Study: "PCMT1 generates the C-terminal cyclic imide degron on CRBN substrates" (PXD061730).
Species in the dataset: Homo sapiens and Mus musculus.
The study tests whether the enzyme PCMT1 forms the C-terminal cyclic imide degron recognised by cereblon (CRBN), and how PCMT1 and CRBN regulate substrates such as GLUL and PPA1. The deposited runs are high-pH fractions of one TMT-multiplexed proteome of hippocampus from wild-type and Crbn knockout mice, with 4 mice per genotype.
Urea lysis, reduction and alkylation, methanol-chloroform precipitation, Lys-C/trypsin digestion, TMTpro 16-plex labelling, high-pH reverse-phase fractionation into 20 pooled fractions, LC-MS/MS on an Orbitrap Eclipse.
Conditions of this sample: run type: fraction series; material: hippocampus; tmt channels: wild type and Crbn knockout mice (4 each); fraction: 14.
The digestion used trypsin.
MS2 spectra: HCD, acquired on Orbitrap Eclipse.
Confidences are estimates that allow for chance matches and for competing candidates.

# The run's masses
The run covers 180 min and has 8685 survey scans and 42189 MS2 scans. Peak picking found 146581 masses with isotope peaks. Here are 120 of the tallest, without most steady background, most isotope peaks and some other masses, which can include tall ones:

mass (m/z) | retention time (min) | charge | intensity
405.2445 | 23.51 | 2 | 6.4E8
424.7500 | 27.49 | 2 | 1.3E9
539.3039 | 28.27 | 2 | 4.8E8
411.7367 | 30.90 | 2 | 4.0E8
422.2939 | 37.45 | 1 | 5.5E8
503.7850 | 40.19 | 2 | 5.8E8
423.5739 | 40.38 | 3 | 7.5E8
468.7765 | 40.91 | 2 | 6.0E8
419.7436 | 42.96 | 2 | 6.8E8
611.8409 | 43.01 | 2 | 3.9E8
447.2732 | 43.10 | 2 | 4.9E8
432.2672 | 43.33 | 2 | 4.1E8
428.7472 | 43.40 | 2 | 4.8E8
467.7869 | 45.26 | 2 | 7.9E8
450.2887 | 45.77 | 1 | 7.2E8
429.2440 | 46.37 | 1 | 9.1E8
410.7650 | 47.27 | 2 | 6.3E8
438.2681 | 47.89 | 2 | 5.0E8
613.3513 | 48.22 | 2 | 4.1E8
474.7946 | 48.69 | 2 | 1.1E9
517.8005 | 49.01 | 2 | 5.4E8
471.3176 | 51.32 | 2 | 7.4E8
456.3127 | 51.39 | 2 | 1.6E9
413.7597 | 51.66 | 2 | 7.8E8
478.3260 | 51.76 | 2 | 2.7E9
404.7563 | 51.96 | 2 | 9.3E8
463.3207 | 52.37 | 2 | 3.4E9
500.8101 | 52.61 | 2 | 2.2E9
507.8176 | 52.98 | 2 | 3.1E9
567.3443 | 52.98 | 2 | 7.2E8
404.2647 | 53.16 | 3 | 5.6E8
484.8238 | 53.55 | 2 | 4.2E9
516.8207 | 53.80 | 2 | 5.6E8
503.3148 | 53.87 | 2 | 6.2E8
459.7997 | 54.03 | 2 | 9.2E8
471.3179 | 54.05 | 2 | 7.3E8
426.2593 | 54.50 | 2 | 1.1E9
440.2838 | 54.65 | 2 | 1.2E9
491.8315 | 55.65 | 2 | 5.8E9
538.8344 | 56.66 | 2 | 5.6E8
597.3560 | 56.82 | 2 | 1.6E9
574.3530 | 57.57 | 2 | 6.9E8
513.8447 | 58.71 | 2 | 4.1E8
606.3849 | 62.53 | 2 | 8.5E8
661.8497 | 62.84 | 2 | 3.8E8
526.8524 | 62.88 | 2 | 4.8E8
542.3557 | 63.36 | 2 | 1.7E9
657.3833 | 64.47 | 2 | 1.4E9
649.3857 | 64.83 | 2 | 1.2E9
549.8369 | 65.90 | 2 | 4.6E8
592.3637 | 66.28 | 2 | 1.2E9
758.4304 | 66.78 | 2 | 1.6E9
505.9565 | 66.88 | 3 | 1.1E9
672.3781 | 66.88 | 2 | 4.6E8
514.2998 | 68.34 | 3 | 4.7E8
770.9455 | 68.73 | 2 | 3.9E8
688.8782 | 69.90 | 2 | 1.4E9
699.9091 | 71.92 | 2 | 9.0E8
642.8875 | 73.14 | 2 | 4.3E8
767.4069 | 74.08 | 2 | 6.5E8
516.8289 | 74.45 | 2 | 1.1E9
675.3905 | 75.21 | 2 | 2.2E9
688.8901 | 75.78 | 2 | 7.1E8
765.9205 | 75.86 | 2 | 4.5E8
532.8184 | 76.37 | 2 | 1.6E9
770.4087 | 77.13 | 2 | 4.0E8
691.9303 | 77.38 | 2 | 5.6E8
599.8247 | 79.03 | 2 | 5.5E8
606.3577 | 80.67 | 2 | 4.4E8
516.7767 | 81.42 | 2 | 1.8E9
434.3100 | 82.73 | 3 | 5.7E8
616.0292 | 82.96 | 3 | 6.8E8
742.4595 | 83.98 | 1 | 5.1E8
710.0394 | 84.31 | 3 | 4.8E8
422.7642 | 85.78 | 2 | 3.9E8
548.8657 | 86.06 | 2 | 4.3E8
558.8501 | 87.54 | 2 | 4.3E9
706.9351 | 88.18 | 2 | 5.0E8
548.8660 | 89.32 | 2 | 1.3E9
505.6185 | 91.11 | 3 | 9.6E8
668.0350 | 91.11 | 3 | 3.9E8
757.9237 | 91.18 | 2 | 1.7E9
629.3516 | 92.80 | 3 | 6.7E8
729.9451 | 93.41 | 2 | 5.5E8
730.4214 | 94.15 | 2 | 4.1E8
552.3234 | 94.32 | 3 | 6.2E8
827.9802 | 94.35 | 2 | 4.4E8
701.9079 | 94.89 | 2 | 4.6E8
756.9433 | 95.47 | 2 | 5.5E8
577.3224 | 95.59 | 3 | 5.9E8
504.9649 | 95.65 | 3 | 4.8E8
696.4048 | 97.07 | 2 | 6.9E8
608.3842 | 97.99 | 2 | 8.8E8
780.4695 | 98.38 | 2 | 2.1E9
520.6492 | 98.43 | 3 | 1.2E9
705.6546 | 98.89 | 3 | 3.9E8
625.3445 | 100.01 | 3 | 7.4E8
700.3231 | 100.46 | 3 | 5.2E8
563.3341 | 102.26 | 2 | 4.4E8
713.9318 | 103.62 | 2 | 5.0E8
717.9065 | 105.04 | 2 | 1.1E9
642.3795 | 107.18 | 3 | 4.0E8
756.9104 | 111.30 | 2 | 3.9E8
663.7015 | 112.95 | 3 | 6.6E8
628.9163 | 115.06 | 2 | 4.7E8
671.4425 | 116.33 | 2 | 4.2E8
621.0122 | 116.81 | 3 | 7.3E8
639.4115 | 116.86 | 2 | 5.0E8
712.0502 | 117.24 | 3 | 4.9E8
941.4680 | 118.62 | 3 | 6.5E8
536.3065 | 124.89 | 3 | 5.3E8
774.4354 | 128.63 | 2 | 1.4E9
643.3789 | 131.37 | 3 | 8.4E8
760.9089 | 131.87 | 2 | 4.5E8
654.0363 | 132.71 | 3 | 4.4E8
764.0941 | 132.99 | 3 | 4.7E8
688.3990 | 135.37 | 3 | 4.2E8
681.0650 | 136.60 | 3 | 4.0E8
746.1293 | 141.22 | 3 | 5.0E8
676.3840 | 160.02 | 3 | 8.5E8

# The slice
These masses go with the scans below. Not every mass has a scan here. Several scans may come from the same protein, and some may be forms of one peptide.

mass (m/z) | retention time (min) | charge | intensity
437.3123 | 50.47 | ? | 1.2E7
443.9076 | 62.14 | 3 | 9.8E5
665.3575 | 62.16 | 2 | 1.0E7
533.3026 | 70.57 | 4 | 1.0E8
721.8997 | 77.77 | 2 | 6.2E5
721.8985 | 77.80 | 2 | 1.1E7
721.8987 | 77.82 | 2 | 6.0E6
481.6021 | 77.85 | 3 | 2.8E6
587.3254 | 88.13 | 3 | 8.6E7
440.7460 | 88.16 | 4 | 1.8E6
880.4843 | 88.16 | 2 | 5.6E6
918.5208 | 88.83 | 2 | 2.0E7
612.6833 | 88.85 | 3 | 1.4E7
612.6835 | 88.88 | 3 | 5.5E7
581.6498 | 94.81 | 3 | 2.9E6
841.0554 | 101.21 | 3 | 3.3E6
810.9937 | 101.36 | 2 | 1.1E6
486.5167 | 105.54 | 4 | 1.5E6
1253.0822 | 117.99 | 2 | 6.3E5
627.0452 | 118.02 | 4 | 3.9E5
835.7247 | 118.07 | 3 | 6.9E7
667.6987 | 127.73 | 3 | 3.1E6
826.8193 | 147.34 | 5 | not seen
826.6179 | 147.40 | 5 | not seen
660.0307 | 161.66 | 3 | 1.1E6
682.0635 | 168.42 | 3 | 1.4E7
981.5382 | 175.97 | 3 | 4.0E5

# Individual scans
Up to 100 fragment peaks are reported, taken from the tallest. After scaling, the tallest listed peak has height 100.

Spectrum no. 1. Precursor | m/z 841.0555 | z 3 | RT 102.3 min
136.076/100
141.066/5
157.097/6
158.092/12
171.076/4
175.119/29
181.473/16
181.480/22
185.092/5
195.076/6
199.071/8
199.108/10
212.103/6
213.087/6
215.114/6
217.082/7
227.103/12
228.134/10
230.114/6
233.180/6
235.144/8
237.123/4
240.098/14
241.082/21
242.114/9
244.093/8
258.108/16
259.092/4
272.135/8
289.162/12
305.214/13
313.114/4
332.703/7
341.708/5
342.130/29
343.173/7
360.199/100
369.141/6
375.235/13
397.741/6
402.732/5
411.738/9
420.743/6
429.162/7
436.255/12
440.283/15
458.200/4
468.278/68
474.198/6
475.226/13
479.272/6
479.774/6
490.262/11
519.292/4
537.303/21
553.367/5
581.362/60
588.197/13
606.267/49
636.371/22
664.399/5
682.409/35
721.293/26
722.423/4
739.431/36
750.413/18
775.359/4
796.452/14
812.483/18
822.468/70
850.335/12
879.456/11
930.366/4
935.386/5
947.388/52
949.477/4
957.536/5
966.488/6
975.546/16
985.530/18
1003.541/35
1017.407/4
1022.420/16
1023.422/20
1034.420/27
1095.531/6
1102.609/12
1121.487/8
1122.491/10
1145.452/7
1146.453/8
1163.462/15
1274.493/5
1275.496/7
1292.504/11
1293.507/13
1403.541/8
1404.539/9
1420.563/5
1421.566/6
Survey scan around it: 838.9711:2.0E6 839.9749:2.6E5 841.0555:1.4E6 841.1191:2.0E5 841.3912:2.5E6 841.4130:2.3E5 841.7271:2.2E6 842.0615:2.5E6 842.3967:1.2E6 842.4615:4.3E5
Interpreted peaks:
175.119 → y1 +R
375.235 → y3 +TV
490.262 → y4 +D
436.255 → b1 +(+304.21)-M
537.303 → b2 +T
636.371 → b3 +V
750.413 → b4 +N
879.456 → b5 +E
966.488 → b6 +S
1095.531 → b7 +E
158.092 → y1-17
237.123 → y4-17^2
775.359 → y7-64
935.386 → y8-64
1022.420 → y9-64
1121.487 → y10-64
519.292 → b2-18
722.423 → a4
305.214 → intact tag
1023.422 → y9-64 isotope
1122.491 → y10-64 isotope
Ranked matches:
#1 (+304.21)-MTVNESEQLVSC(+57.02)SM(+15.99)DDTVR: 0.90
Source protein: WD repeat-containing protein 1 (Wdr1, O88342)

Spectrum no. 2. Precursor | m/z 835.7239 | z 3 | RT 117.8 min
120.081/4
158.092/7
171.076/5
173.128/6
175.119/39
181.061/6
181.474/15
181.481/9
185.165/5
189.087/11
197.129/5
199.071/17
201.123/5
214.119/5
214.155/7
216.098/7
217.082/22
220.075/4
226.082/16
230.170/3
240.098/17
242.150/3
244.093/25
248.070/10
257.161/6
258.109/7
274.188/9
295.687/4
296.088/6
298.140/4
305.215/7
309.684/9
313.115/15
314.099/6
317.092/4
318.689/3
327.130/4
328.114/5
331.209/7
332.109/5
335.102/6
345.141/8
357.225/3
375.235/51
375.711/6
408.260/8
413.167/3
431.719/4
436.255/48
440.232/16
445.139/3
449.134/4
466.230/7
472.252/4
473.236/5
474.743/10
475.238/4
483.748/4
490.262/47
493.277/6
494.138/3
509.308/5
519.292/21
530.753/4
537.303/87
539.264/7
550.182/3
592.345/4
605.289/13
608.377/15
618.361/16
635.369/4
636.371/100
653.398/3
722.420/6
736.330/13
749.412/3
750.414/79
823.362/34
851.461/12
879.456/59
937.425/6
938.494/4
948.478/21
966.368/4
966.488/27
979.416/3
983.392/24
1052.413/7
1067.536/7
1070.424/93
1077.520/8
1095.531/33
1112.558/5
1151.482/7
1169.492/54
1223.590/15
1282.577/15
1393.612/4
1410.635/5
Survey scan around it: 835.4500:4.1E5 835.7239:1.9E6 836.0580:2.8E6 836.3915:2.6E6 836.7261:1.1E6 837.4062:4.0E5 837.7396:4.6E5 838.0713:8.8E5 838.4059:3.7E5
Compared with scan 1, this peptide measures about 15.99 Da lighter. The peaks in common include scan 1's b3, b4, b5, b6, b7, y1, y3 and y4.
Interpreted peaks:
175.119 → y1 +R
274.188 → y2 +V
375.235 → y3 +T
490.262 → y4 +D
605.289 → y5 +D
736.330 → y6 +M
823.362 → y7 +S
983.392 → y8 +C(+57.02)
1070.424 → y9 +S
1169.492 → y10 +V
1282.577 → y11 +L
1410.635 → y12 +Q
436.255 → b1 +(+304.21)-M
537.303 → b2 +T
636.371 → b3 +V
750.414 → b4 +N
879.456 → b5 +E
966.488 → b6 +S
1095.531 → b7 +E
1223.590 → b8 +Q
158.092 → y1-17
257.161 → y2-17
357.225 → y3-18
472.252 → y4-18
473.236 → y4-17
966.368 → y8-17
1052.413 → y9-18
1151.482 → y10-18
1393.612 → y12-17
519.292 → b2-18
618.361 → b3-18
948.478 → b6-18
1077.520 → b7-18
408.260 → a1
509.308 → a2
608.377 → a3
722.420 → a4
851.461 → a5
938.494 → a6
1067.536 → a7
173.128 → internal-TV-28
189.087 → internal-ES-28
199.071 → internal-ES-18
201.123 → internal-TV
214.119 → internal-VN
214.155 → internal-QL-28
216.098 → internal-NE-28
217.082 → internal-ES
220.075 → internal-SC(+57.02)-28
226.082 → internal-NE-18
240.098 → internal-EQ-18
242.150 → internal-QL
244.093 → internal-NE
248.070 → internal-SC(+57.02)
258.109 → internal-EQ
314.099 → internal-DDT-18
317.092 → internal-SC(+57.02)S-18
327.130 → internal-SEQ-18
332.109 → internal-DDT
335.102 → internal-SC(+57.02)S
345.141 → internal-SEQ
449.134 → internal-SMDD
494.138 → internal-C(+57.02)SMD
305.215 → intact tag
Ranked matches:
#1 (+304.21)-MTVNESEQLVSC(+57.02)SMDDTVR: 0.99
Source protein: WD repeat-containing protein 1 (Wdr1, O88342)

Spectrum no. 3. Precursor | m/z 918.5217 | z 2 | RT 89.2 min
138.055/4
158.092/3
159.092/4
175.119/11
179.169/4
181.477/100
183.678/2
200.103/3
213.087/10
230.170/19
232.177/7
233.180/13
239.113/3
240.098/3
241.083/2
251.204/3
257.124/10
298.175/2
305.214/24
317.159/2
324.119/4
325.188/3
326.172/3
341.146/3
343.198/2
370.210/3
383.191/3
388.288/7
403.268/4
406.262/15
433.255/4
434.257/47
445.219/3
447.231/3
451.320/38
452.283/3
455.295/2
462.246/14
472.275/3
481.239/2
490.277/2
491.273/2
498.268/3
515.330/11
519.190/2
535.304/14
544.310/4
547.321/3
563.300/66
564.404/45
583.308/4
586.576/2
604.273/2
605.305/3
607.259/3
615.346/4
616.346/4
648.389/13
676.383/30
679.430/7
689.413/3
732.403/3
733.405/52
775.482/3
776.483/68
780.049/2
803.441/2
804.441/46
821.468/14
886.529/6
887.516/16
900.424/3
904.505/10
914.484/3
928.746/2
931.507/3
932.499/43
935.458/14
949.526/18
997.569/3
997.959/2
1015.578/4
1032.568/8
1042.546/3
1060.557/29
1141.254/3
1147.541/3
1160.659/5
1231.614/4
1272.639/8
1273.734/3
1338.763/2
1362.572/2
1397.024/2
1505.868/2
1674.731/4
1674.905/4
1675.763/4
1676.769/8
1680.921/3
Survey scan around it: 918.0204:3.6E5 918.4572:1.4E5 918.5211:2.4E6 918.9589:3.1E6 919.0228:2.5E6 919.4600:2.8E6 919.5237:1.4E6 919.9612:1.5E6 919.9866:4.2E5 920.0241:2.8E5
Interpreted peaks:
451.320 → y1 +K(+304.21)
564.404 → y2 +L
679.430 → y3 +D
776.483 → y4 +P
1160.659 → y8
1273.734 → y9 +L
434.257 → b1 +(+304.21)-E
563.300 → b2 +E
676.383 → b3 +L
733.405 → b4 +G
804.441 → b5 +A
932.499 → b6 +Q
1060.557 → b7 +Q
1272.639 → b9 +PD
886.529 → y5-18
887.516 → y5-17
1015.578 → y6-17
914.484 → b6-18
1042.546 → b7-18
406.262 → a1
535.304 → a2
648.389 → a3
904.505 → a6
1032.568 → a7
200.103 → internal-AQ
213.087 → internal-PD
257.124 → internal-QQ
326.172 → internal-PDL
341.146 → internal-QPD
370.210 → internal-LGAQ
305.214 → intact tag
Ranked matches:
#1 (+304.21)-EELGAQQPDLK(+304.21): 0.99
Source protein: Sepiapterin reductase (Spr, Q64105)

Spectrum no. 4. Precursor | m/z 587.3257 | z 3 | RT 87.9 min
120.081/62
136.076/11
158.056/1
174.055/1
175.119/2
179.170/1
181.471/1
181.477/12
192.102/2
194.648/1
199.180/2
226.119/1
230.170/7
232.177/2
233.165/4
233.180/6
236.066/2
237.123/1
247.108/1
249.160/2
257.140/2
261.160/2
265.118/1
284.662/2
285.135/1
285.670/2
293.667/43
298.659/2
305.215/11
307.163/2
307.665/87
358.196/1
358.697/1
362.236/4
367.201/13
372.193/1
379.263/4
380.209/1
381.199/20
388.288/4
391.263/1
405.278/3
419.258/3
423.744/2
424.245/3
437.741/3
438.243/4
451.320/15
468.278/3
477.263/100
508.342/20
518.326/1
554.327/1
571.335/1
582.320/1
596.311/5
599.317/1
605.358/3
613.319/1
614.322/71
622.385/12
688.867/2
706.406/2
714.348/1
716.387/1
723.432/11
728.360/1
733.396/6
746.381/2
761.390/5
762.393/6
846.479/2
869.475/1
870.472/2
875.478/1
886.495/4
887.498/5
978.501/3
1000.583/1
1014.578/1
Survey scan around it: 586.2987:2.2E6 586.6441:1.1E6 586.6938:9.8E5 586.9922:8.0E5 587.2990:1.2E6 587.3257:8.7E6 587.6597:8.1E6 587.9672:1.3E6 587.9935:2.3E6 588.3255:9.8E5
Interpreted peaks:
451.320 → y1 +K(+304.21)
508.342 → y2 +G
622.385 → y3 +N
723.432 → y4 +T
886.495 → y5 +Y
362.236 → b1 +(+304.21)-G
477.263 → b2 +D
614.322 → b3 +H
307.665 → b3^2
761.390 → b4 +F
381.199 → b4^2
437.741 → b5^2 +L
605.358 → y3-17
706.406 → y4-17
869.475 → y5-17
596.311 → b3-18
298.659 → b3-18^2
372.193 → b4-18^2
733.396 → a4
233.165 → internal-FL-28
237.123 → internal-YT-28
247.108 → internal-YT-18
257.140 → internal-HF-28
261.160 → internal-FL
265.118 → internal-YT
285.135 → internal-HF
120.081 → F immonium
136.076 → Y immonium
305.215 → intact tag
438.243 → b5^2 isotope
Ranked matches:
#1 (+304.21)-GDHFLYTNGK(+304.21): 0.99
Source protein: WD repeat-containing protein 1 (Wdr1, O88342)

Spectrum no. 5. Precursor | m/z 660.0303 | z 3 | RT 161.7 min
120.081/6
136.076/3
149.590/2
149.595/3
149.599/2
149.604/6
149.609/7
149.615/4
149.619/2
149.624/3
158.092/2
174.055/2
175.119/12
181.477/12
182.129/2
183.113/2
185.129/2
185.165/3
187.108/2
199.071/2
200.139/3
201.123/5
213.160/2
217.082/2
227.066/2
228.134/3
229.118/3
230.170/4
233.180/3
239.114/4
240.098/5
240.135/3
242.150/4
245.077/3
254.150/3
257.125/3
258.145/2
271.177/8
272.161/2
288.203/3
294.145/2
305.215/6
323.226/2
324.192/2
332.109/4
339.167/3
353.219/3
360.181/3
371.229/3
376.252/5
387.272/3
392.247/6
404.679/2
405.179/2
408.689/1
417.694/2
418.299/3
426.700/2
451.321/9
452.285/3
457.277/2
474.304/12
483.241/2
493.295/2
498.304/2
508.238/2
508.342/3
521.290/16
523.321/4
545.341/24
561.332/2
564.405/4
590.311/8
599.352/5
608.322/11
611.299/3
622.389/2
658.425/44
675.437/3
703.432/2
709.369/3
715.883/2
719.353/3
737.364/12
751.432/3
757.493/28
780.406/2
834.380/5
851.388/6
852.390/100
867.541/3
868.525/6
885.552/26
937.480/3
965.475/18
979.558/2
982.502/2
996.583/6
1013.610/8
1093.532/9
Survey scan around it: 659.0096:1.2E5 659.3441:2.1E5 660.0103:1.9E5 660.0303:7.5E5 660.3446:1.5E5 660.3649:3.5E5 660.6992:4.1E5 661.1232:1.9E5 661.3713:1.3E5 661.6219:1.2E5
Interpreted peaks:
175.119 → y1 +R
288.203 → y2 +L
387.272 → y3 +V
474.304 → y4 +S
545.341 → y5 +A
658.425 → y6 +I
757.493 → y7 +V
885.552 → y8 +Q
1013.610 → y9 +Q
392.247 → b1 +(+304.21)-S
521.290 → b2 +E
608.322 → b3 +S
737.364 → b4 +E
852.390 → b5 +D
965.475 → b6 +L
1093.532 → b7 +Q
158.092 → y1-17
271.177 → y2-17
457.277 → y4-17
867.541 → y8-18
868.525 → y8-17
996.583 → y9-17
498.304 → y9-18^2
590.311 → b3-18
719.353 → b4-18
834.380 → b5-18
493.295 → a2
709.369 → a4
937.480 → a6
185.129 → internal-IA
185.165 → internal-VI-28
187.108 → internal-SV
199.071 → internal-ES-18
200.139 → internal-QV-28
201.123 → internal-DL-28
213.160 → internal-VI
217.082 → internal-ES
227.066 → internal-ED-18
228.134 → internal-QV
229.118 → internal-DL
240.135 → internal-ASV-18
242.150 → internal-LQ
245.077 → internal-ED
254.150 → internal-IAS-18
257.125 → internal-QQ
258.145 → internal-ASV
272.161 → internal-IAS
332.109 → internal-SED
371.229 → internal-VIAS
305.215 → intact tag
Ranked matches:
#1 (+304.21)-SESEDLQQVIASVLR: 0.99
Source protein: Adenomatous polyposis coli protein (Apc, Q61315)

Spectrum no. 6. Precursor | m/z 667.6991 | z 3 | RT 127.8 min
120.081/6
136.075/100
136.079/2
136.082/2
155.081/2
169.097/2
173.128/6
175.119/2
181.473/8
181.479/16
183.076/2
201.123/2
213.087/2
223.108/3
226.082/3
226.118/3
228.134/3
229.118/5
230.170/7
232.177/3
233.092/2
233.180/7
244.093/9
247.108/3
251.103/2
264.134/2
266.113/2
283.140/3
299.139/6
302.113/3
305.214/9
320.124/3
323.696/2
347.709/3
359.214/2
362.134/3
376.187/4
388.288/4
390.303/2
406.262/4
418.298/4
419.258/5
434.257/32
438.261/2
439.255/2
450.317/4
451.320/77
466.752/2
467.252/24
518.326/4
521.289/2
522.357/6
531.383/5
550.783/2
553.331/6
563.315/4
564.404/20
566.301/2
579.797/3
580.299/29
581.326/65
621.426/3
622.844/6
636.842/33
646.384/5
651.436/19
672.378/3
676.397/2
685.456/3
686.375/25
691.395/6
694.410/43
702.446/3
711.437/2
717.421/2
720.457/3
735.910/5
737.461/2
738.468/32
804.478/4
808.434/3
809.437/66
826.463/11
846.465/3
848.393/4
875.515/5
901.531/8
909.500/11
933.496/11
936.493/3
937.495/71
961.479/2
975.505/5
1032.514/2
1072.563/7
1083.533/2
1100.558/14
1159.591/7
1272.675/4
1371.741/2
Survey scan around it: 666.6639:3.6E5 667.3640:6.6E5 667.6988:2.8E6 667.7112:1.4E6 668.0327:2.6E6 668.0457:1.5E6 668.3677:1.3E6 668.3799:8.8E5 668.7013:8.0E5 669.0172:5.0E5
Interpreted peaks:
451.320 → y1 +K(+304.21)
564.404 → y2 +I
651.436 → y3 +S
738.468 → y4 +S
901.531 → y5 +Y
434.257 → b1 +(+304.21)-E
581.326 → b2 +F
694.410 → b3 +L
809.437 → b4 +D
937.495 → b5 +Q
1100.558 → b6 +Y
720.457 → y4-18
563.315 → b2-18
676.397 → b3-18
1083.533 → b6-17
406.262 → a1
553.331 → a2
909.500 → a5
1072.563 → a6
173.128 → internal-SI-28
201.123 → internal-SI
223.108 → internal-YS-28
229.118 → internal-LD
233.092 → internal-YS-18
244.093 → internal-DQ
251.103 → internal-YS
376.187 → internal-FLD
120.081 → F immonium
136.075 → Y immonium
305.214 → intact tag
Ranked matches:
#1 (+304.21)-EFLDQYYSSIK(+304.21): 0.80
#2 (+304.21)-EFIDQYYSSIK(+304.21): 0.20
The sequence fits with Ile and with Leu.
Source protein: Nitric oxide synthase 1 (Nos1, Q9Z0J4)
Probably mixed in: (+304.21)-RDIEDPEIVVQATVL, charge 3, m/z 667.71; its peaks: b5 933.496, b7 1159.591, b8 1272.675, b9 1371.741

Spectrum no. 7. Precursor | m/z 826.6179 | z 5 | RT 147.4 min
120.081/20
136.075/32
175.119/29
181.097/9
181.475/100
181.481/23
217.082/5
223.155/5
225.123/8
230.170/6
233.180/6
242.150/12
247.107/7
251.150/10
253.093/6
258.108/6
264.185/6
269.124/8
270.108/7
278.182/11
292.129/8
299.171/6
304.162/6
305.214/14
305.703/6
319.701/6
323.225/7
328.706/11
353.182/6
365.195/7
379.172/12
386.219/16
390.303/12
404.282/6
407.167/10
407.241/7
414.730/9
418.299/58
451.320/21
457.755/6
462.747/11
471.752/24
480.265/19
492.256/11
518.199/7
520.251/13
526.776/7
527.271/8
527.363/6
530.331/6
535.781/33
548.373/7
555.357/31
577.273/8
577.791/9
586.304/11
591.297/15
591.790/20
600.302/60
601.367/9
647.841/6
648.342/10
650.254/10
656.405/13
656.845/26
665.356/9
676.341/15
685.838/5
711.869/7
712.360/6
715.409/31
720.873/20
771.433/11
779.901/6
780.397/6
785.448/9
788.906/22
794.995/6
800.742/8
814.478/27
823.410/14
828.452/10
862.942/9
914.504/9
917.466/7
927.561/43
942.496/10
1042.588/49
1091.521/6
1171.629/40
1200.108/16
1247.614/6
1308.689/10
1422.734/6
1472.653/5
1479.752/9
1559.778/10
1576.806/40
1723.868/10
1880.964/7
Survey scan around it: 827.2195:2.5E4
Interpreted peaks:
175.119 → y1 +R
304.162 → y2 +E
530.331 → y4 +LI
601.367 → y5 +A
715.409 → y6 +N
814.478 → y7 +V
927.561 → y8 +L
1042.588 → y9 +D
1171.629 → y10 +E
1308.689 → y11 +H
1422.734 → y12 +N
711.869 → y12^2
1479.752 → y13 +G
1576.806 → y14 +P
788.906 → y14^2
1723.868 → y15 +F
1200.108 → y22^2
418.299 → b1 +(+304.21)-L
555.357 → b2 +H
278.182 → b2^2
656.405 → b3 +T
328.706 → b3^2
1559.778 → y14-17
779.901 → y14-18^2
780.397 → y14-17^2
319.701 → b3-18^2
462.747 → b6-17^2
526.776 → b7-17^2
591.297 → b8-17^2
647.841 → b9-17^2
390.303 → a1
527.363 → a2
223.155 → internal-HL-28
242.150 → internal-LQ
251.150 → internal-HL
253.093 → internal-DH
258.108 → internal-QE
269.124 → internal-PGN
270.108 → internal-PGD
292.129 → internal-QY
299.171 → internal-NAL
407.167 → internal-PGDH
407.241 → internal-HLGV
520.251 → internal-PGDHL
577.273 → internal-PGDHLG
650.254 → internal-PGNHED
120.081 → F immonium
136.075 → Y immonium
305.214 → intact tag
Ranked matches:
#1 (+304.21)-LHTNGNQELQYQPGDHLGVFPGNHEDLVNALIER: 0.98
Source protein: Nitric oxide synthase 1 (Nos1, Q9Z0J4)

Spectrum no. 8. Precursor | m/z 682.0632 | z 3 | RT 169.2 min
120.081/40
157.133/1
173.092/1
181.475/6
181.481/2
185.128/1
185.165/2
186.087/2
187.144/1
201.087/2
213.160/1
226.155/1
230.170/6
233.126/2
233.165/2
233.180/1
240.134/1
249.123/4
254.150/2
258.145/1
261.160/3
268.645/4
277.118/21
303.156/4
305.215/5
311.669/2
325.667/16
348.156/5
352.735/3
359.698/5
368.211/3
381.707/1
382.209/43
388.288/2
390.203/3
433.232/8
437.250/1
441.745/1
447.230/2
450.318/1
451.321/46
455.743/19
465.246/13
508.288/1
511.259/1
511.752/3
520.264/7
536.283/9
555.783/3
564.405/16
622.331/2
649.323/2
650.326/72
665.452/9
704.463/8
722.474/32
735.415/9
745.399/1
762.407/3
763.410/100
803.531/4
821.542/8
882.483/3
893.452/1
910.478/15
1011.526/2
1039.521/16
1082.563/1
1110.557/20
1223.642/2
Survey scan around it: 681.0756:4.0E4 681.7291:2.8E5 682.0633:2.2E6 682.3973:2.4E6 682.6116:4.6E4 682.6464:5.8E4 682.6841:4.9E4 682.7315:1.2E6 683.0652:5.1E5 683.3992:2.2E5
Interpreted peaks:
451.321 → y1 +K(+304.21)
564.405 → y2 +L
665.452 → y3 +T
722.474 → y4 +G
821.542 → y5 +V
465.246 → b1 +(+304.21)-C(+57.02)
536.283 → b2 +A
650.326 → b3 +N
763.410 → b4 +L
910.478 → b5 +F
1039.521 → b6 +E
1110.557 → b7 +A
1223.642 → b8 +L
704.463 → y4-18
352.735 → y4-18^2
803.531 → y5-18
745.399 → b4-18
893.452 → b5-17
437.250 → a1
508.288 → a2
622.331 → a3
735.415 → a4
882.483 → a5
1011.526 → a6
1082.563 → a7
157.133 → internal-AL-28
173.092 → internal-EA-28
185.128 → internal-AL
185.165 → internal-LV-28
186.087 → internal-AN
201.087 → internal-EA
213.160 → internal-LV
233.165 → internal-LF-28
240.134 → internal-VGT-18
249.123 → internal-FE-28
258.145 → internal-VGT
261.160 → internal-LF
277.118 → internal-FE
348.156 → internal-FEA
390.203 → internal-LFE
120.081 → F immonium
305.215 → intact tag
Ranked matches:
#1 (+304.21)-C(+57.02)ANLFEALVGTLK(+304.21): 0.99
Source protein: Costars family protein ABRACL (Abracl, Q4KML4)

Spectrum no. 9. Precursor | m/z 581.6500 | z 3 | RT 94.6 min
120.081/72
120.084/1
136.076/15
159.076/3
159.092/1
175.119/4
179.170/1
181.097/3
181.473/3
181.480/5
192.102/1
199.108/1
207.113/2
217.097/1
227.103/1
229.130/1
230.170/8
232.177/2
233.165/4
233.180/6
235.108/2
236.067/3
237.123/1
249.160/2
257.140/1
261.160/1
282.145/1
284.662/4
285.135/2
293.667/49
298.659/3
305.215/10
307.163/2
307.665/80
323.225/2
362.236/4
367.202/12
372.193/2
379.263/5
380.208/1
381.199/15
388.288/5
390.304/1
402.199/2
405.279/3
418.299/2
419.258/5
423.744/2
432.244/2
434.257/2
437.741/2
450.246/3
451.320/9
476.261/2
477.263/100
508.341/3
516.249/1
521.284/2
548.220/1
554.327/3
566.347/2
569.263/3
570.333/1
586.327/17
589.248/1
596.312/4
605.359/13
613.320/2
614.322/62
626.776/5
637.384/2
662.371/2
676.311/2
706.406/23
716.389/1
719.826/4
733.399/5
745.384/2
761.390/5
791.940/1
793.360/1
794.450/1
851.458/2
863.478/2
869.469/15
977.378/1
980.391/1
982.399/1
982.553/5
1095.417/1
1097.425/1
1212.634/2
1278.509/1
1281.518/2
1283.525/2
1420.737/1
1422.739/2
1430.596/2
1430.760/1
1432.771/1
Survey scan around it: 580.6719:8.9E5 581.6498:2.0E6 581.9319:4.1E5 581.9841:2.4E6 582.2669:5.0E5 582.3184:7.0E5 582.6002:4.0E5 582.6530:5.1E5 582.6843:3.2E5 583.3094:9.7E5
Compared with scan 4, the neutral mass is about 17.03 Da lighter. Shared peaks include scan 4's b2, b3, b3^2, b4, b4^2, b5^2, y1 and y2. Shifted by that mass: scan 4's y3 to 605.359, y4 to 706.406, y5 to 869.469.
Interpreted peaks:
451.320 → y1 +K(+304.21)
508.341 → y2 +G
605.359 → y3 +N(-17.03)
706.406 → y4 +T
869.469 → y5 +Y
982.553 → y6 +L
362.236 → b1 +(+304.21)-G
477.263 → b2 +D
614.322 → b3 +H
307.665 → b3^2
761.390 → b4 +F
381.199 → b4^2
437.741 → b5^2 +L
851.458 → y5-18
596.312 → b3-18
298.659 → b3-18^2
372.193 → b4-18^2
586.327 → a3
733.399 → a4
233.165 → internal-FL-28
257.140 → internal-HF-28
261.160 → internal-FL
285.135 → internal-HF
120.081 → F immonium
136.076 → Y immonium
305.215 → intact tag
Ranked matches:
#1 (+304.21)-GDHFLYTN(-17.03)GK(+304.21): 0.75
Source protein: WD repeat-containing protein 1 (Wdr1, O88342), if the peptide is right

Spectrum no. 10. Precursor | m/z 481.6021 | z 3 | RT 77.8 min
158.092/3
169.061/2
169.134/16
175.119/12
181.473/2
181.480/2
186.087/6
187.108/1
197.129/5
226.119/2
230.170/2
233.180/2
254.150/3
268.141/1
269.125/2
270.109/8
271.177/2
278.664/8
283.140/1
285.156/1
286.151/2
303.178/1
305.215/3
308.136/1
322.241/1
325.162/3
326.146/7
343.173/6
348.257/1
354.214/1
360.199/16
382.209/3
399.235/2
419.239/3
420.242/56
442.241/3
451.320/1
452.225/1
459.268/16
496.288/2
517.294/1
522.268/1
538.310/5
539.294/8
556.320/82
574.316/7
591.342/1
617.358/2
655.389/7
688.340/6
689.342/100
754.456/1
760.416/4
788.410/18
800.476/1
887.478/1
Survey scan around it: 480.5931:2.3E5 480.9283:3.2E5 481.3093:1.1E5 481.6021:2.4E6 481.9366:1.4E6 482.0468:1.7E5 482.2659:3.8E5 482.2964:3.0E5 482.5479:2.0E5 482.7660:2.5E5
Interpreted peaks:
175.119 → y1 +R
303.178 → y2 +Q
360.199 → y3 +G
459.268 → y4 +V
556.320 → y5 +P
278.664 → y5^2
655.389 → y6 +V
754.456 → y7 +V
420.242 → b1 +(+304.21)-D
517.294 → b2 +P
574.316 → b3 +G
689.342 → b4 +D
788.410 → b5 +V
887.478 → b6 +V
158.092 → y1-17
286.151 → y2-17
343.173 → y3-17
442.241 → y4-17
539.294 → y5-17
760.416 → a5
169.134 → internal-VP-28
186.087 → internal-GQ
197.129 → internal-VP
254.150 → internal-PVG
270.109 → internal-PGD
285.156 → internal-VGQ
382.209 → internal-PVGQ
305.215 → intact tag
Ranked matches:
#1 (+304.21)-DPGDVVPVGQR: 0.99
Source protein: Integral membrane protein 2B (Itm2b, O89051)

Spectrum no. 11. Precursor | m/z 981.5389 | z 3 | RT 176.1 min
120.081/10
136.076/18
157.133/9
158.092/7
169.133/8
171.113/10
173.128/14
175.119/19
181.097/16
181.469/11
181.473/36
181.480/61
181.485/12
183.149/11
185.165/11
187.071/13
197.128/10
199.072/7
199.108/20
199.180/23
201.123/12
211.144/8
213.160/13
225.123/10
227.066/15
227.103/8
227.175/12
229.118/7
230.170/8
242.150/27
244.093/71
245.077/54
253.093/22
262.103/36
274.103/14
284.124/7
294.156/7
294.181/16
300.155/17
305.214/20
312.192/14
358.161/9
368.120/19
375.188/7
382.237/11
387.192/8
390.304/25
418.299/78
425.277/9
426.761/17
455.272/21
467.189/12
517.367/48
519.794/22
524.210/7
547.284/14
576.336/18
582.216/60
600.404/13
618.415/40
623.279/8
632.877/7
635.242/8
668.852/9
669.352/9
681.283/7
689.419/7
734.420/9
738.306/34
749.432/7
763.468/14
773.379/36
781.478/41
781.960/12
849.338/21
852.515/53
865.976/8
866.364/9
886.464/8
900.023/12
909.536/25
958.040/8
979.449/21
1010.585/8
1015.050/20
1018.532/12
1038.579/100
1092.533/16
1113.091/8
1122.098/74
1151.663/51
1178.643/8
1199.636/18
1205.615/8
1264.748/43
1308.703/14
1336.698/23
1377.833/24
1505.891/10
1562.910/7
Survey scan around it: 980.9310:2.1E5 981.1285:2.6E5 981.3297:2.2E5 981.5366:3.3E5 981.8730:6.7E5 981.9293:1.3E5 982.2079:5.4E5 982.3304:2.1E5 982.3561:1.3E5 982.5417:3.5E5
Interpreted peaks:
262.103 → y2 +QD
375.188 → y3 +L
418.299 → b1 +(+304.21)-I
517.367 → b2 +V
618.415 → b3 +T
781.478 → b4 +Y
852.515 → b5 +A
909.536 → b6 +G
1038.579 → b7 +E
1151.663 → b8 +L
1264.748 → b9 +L
1377.833 → b10 +L
1505.891 → b11 +Q
1562.910 → b12 +G
900.023 → b14^2 +VH
1015.050 → b16^2 +DD
1122.098 → b18^2 +VD
1178.643 → b19^2 +I
244.093 → y2-18
245.077 → y2-17
358.161 → y3-17
600.404 → b3-18
763.468 → b4-18
1113.091 → b18-18^2
390.304 → a1
1010.585 → a7
173.128 → internal-VT-28
185.165 → internal-IV-28
187.071 → internal-GE
199.180 → internal-LL-28
201.123 → internal-VT
213.160 → internal-IV
227.175 → internal-LL
229.118 → internal-DI
242.150 → internal-LQ
253.093 → internal-HD
294.156 → internal-GVH
300.155 → internal-GEL
368.120 → internal-HDD
467.189 → internal-VHDD
136.076 → Y immonium
305.214 → intact tag
Ranked matches:
#1 (+304.21)-IVTYAGELLLQGVHDDVDIVLLQD: 0.99
Source protein: Costars family protein ABRACL (Abracl, Q4KML4)

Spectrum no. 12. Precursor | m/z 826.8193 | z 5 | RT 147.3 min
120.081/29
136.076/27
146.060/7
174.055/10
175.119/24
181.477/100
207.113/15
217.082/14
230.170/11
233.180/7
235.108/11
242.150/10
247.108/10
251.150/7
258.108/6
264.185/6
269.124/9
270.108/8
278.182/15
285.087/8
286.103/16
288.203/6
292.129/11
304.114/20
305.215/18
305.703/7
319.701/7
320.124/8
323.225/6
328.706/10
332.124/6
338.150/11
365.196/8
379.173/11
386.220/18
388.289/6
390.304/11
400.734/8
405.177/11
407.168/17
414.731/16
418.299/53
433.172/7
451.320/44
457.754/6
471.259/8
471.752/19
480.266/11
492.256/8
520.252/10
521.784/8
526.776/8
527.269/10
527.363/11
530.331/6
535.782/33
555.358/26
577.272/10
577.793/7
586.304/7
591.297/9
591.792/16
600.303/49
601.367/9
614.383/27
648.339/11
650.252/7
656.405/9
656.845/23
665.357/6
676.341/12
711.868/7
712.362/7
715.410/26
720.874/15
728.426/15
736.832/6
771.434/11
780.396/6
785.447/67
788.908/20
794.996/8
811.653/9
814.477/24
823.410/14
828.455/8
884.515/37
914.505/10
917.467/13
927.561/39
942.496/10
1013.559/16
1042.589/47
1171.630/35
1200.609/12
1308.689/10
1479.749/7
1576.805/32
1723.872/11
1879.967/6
Against scan 7, the neutral mass is about 1.01 Da heavier. The peaks in common include that scan's y9, y10, y11, y12^2, y13, y14, y14^2 and y15.
Interpreted peaks:
175.119 → y1 +R
530.331 → y4 +LIE
601.367 → y5 +A
715.410 → y6 +N
814.477 → y7 +V
927.561 → y8 +L
1042.589 → y9 +D
1171.630 → y10 +E
1308.689 → y11 +H
711.868 → y12^2 +N
1479.749 → y13 +G
1576.805 → y14 +P
788.908 → y14^2
1723.872 → y15 +F
1879.967 → y17 +GV
418.299 → b1 +(+304.21)-L
555.358 → b2 +H
278.182 → b2^2
656.405 → b3 +T
328.706 → b3^2
771.434 → b4 +N(+0.98)
386.220 → b4^2
828.455 → b5 +G
414.731 → b5^2
942.496 → b6 +N
471.752 → b6^2
535.782 → b7^2 +Q
600.303 → b8^2 +E
656.845 → b9^2 +L
720.874 → b10^2 +Q
780.396 → y14-17^2
319.701 → b3-18^2
526.776 → b7-18^2
527.269 → b7-17^2
591.297 → b8-18^2
591.792 → b8-17^2
712.362 → b10-17^2
390.304 → a1
527.363 → a2
914.505 → a6
823.410 → prec-17^5
217.082 → internal-TN(+0.98)
242.150 → internal-LQ
251.150 → internal-HL
258.108 → internal-QE
269.124 → internal-PGN
270.108 → internal-PGD
292.129 → internal-QY
407.168 → internal-PGDH
520.252 → internal-PGDHL
577.272 → internal-PGDHLG
650.252 → internal-PGNHED
120.081 → F immonium
136.076 → Y immonium
305.215 → intact tag
Ranked matches:
#1 (+304.21)-LHTN(+0.98)GNQELQYQPGDHLGVFPGNHEDLVNALIER: 0.99
Source protein: Nitric oxide synthase 1 (Nos1, Q9Z0J4)

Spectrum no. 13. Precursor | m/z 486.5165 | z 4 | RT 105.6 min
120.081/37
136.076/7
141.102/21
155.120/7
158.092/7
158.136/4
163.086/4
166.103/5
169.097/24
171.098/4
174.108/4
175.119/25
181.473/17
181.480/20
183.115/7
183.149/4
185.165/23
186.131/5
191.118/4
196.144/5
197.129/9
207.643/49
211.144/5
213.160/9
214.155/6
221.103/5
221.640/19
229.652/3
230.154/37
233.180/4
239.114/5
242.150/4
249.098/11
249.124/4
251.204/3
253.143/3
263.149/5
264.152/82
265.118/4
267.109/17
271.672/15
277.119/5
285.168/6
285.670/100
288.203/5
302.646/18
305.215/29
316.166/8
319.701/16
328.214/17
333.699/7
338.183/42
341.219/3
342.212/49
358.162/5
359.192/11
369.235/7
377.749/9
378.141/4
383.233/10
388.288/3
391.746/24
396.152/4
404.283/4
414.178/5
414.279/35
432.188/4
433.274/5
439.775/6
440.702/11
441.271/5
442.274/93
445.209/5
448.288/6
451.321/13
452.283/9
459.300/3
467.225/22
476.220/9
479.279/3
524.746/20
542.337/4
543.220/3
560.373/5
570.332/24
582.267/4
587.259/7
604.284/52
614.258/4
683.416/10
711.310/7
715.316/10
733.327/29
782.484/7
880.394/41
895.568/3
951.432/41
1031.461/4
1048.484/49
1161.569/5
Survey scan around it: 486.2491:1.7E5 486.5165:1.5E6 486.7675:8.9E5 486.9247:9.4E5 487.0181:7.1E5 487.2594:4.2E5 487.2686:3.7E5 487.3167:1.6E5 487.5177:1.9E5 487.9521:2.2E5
Interpreted peaks:
175.119 → y1 +R
338.183 → y2 +Y
467.225 → y3 +E
604.284 → y4 +H
302.646 → y4^2
733.327 → y5 +E
880.394 → y6 +F
440.702 → y6^2
951.432 → y7 +A
476.220 → y7^2
1048.484 → y8 +P
524.746 → y8^2
1161.569 → y9 +L
442.274 → b1 +(+304.21)-H
221.640 → b1^2
570.332 → b2 +Q
285.670 → b2^2
683.416 → b3 +L
342.212 → b3^2
782.484 → b4 +V
391.746 → b4^2
895.568 → b5 +L
448.288 → b5^2
158.092 → y1-17
587.259 → y4-17
715.316 → y5-18
358.162 → y5-18^2
432.188 → y6-17^2
1031.461 → y8-17
333.699 → b3-17^2
383.233 → b4-17^2
439.775 → b5-17^2
414.279 → a1
542.337 → a2
141.102 → internal-PA-28
169.097 → internal-PA
183.149 → internal-LP-28
185.165 → internal-LV-28
211.144 → internal-LP
213.160 → internal-LV
214.155 → internal-QL-28
239.114 → internal-EH-28
242.150 → internal-QL
249.098 → internal-EH-18
249.124 → internal-FE-28
267.109 → internal-EH
277.119 → internal-FE
316.166 → internal-PAF
341.219 → internal-QLV
378.141 → internal-EHE-18
396.152 → internal-EHE
414.178 → internal-FEH
445.209 → internal-PAFE
543.220 → internal-FEHE
582.267 → internal-PAFEH
711.310 → internal-PAFEHE
120.081 → F immonium
136.076 → Y immonium
305.215 → intact tag
Ranked matches:
#1 (+304.21)-HQLVLPAFEHEYR: 0.99
Source protein: mRNA (2'-O-methyladenosine-N(6)-)-methyltransferase (Pcif1, P59114)

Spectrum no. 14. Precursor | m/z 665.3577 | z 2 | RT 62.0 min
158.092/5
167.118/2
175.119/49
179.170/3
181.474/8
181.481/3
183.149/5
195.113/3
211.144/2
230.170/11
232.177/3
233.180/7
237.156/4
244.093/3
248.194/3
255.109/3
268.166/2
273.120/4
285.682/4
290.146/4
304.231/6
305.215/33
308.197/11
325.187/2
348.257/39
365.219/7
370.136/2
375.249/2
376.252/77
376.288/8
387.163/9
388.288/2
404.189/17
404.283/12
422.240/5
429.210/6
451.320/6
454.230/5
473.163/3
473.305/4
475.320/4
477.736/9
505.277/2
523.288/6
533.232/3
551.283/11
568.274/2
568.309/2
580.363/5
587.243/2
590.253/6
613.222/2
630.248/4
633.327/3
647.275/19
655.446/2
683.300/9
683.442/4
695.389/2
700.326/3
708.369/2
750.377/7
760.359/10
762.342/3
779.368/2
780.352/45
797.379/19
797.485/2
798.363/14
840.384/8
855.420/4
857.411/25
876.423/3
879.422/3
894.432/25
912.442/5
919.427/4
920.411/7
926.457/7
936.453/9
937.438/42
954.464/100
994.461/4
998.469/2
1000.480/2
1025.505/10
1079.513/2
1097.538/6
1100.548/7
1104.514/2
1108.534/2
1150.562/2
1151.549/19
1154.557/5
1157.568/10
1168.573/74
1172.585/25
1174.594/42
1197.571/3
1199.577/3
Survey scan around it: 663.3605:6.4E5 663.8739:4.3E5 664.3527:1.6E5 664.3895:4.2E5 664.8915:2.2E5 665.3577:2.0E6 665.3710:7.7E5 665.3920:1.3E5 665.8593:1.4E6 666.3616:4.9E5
Interpreted peaks:
175.119 → y1 +R
290.146 → y2 +D
404.189 → y3 +N
533.232 → y4 +E
590.253 → y5 +G
647.275 → y6 +G
760.359 → y7 +L
857.411 → y8 +P
429.210 → y8^2
954.464 → y9 +P
477.736 → y9^2
376.252 → b1 +(+304.21)-A
473.305 → b2 +P
683.442 → b4 +PL
797.485 → b6 +GG
158.092 → y1-17
273.120 → y2-17
387.163 → y3-17
630.248 → y6-17
840.384 → y8-17
936.453 → y9-18
937.438 → y9-17
348.257 → a1
655.446 → a4
167.118 → internal-PP-28
183.149 → internal-PL-28
195.113 → internal-PP
211.144 → internal-PL
244.093 → internal-EN
268.166 → internal-PLG
308.197 → internal-PPL
325.187 → internal-PLGG
365.219 → internal-PPLG
422.240 → internal-PPLGG
454.230 → internal-PLGGE
551.283 → internal-PPLGGE
568.274 → internal-PLGGEN
305.215 → intact tag
Ranked matches:
#1 (+304.21)-APPLGGENDR: 0.99
Source protein: Nitric oxide synthase 1 (Nos1, Q9Z0J4)

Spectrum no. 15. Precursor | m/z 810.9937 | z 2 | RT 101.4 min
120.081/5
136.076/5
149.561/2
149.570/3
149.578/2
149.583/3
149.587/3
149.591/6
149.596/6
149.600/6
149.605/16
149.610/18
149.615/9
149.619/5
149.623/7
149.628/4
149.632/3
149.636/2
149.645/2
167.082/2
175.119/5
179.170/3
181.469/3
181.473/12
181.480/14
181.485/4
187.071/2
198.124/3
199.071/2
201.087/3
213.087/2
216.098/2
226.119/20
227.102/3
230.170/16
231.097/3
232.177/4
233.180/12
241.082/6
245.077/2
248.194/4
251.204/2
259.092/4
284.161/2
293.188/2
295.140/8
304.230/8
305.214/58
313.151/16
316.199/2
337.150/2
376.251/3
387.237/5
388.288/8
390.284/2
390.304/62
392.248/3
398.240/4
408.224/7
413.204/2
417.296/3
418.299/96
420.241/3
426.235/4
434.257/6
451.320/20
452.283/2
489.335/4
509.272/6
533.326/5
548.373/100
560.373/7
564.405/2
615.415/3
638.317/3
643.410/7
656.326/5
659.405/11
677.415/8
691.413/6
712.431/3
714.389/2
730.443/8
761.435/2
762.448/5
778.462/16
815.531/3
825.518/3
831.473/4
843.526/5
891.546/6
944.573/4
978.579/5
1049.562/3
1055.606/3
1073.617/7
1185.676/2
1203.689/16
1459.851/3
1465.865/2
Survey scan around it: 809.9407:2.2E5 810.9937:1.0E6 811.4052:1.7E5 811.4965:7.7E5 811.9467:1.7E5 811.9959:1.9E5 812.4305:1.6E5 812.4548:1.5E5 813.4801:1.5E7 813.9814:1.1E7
Interpreted peaks:
451.320 → y1 +K(+304.21)
548.373 → y2 +P
677.415 → y3 +E
778.462 → y4 +T
891.546 → y5 +I
978.579 → y6 +S
1203.689 → y8 +PQ
418.299 → b1 +(+304.21)-L
643.410 → b3 +PQ
730.443 → b4 +S
843.526 → b5 +I
944.573 → b6 +T
1073.617 → b7 +E
659.405 → y3-18
761.435 → y4-17
1185.676 → y8-18
712.431 → b4-18
825.518 → b5-18
1055.606 → b7-18
390.304 → a1
615.415 → a3
815.531 → a5
198.124 → internal-PQ-28
213.087 → internal-TE-18
216.098 → internal-QS
226.119 → internal-PQ
227.102 → internal-EP
231.097 → internal-TE
295.140 → internal-PQS-18
313.151 → internal-PQS
426.235 → internal-PQSI
656.326 → internal-PQSITE
305.214 → intact tag
Ranked matches:
#1 (+304.21)-LPQSITEPK(+304.21): 0.99
Source protein: E3 ubiquitin-protein ligase listerin (Ltn1, Q6A009)

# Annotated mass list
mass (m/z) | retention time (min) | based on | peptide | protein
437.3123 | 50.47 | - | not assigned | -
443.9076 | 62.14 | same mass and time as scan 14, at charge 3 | (+304.21)-APPLGGENDR | Nos1
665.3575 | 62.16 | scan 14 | (+304.21)-APPLGGENDR | Nos1
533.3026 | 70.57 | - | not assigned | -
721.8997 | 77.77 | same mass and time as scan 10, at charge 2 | (+304.21)-DPGDVVPVGQR | Itm2b
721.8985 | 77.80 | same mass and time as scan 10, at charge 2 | (+304.21)-DPGDVVPVGQR | Itm2b
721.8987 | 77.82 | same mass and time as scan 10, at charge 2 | (+304.21)-DPGDVVPVGQR | Itm2b
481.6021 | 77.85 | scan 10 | (+304.21)-DPGDVVPVGQR | Itm2b
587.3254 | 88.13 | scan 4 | (+304.21)-GDHFLYTNGK(+304.21) | Wdr1
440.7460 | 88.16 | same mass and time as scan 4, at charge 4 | (+304.21)-GDHFLYTNGK(+304.21) | Wdr1
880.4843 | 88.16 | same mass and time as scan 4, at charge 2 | (+304.21)-GDHFLYTNGK(+304.21) | Wdr1
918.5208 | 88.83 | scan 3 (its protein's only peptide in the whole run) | (+304.21)-EELGAQQPDLK(+304.21) | Spr (rests on one peptide)
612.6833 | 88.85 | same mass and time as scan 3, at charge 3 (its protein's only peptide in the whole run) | (+304.21)-EELGAQQPDLK(+304.21) | Spr (rests on one peptide)
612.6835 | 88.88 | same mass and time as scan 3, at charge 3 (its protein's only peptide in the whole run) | (+304.21)-EELGAQQPDLK(+304.21) | Spr (rests on one peptide)
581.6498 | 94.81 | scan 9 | (+304.21)-GDHFLYTN(-17.03)GK(+304.21) (uncertain) | Wdr1, if the peptide is right
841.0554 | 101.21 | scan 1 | (+304.21)-MTVNESEQLVSC(+57.02)SM(+15.99)DDTVR | Wdr1
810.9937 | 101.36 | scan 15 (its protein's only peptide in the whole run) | (+304.21)-LPQSITEPK(+304.21) | Ltn1 (rests on one peptide)
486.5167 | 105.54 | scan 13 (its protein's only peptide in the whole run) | (+304.21)-HQLVLPAFEHEYR | Pcif1 (rests on one peptide)
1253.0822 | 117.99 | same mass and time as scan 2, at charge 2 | (+304.21)-MTVNESEQLVSC(+57.02)SMDDTVR | Wdr1
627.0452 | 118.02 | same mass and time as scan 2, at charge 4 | (+304.21)-MTVNESEQLVSC(+57.02)SMDDTVR | Wdr1
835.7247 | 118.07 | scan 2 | (+304.21)-MTVNESEQLVSC(+57.02)SMDDTVR | Wdr1
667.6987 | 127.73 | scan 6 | (+304.21)-EFLDQYYSSIK(+304.21) (I or L uncertain) | Nos1
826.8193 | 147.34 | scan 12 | (+304.21)-LHTN(+0.98)GNQELQYQPGDHLGVFPGNHEDLVNALIER | Nos1
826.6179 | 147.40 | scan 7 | (+304.21)-LHTNGNQELQYQPGDHLGVFPGNHEDLVNALIER | Nos1
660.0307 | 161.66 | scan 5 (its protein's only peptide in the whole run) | (+304.21)-SESEDLQQVIASVLR | Apc (rests on one peptide)
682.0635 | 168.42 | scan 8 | (+304.21)-C(+57.02)ANLFEALVGTLK(+304.21) | Abracl
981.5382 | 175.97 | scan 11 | (+304.21)-IVTYAGELLLQGVHDDVDIVLLQD | Abracl

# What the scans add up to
- Scans 1, 2 and 4: 2 peptides of WD repeat-containing protein 1 (Wdr1, O88342). These scans cover residues 29-38 and 371-389 of its 606 residues. Scan 9 may belong here too.
- Scans 6, 7, 12 and 14: 3 peptides of Nitric oxide synthase 1 (Nos1, Q9Z0J4). These scans cover residues 246-255, 360-370 and 1017-1050 of its 1429 residues.
- Scans 8 and 11: 2 peptides of Costars family protein ABRACL (Abracl, Q4KML4). These scans cover residues 39-51 and 58-81 of its 81 residues.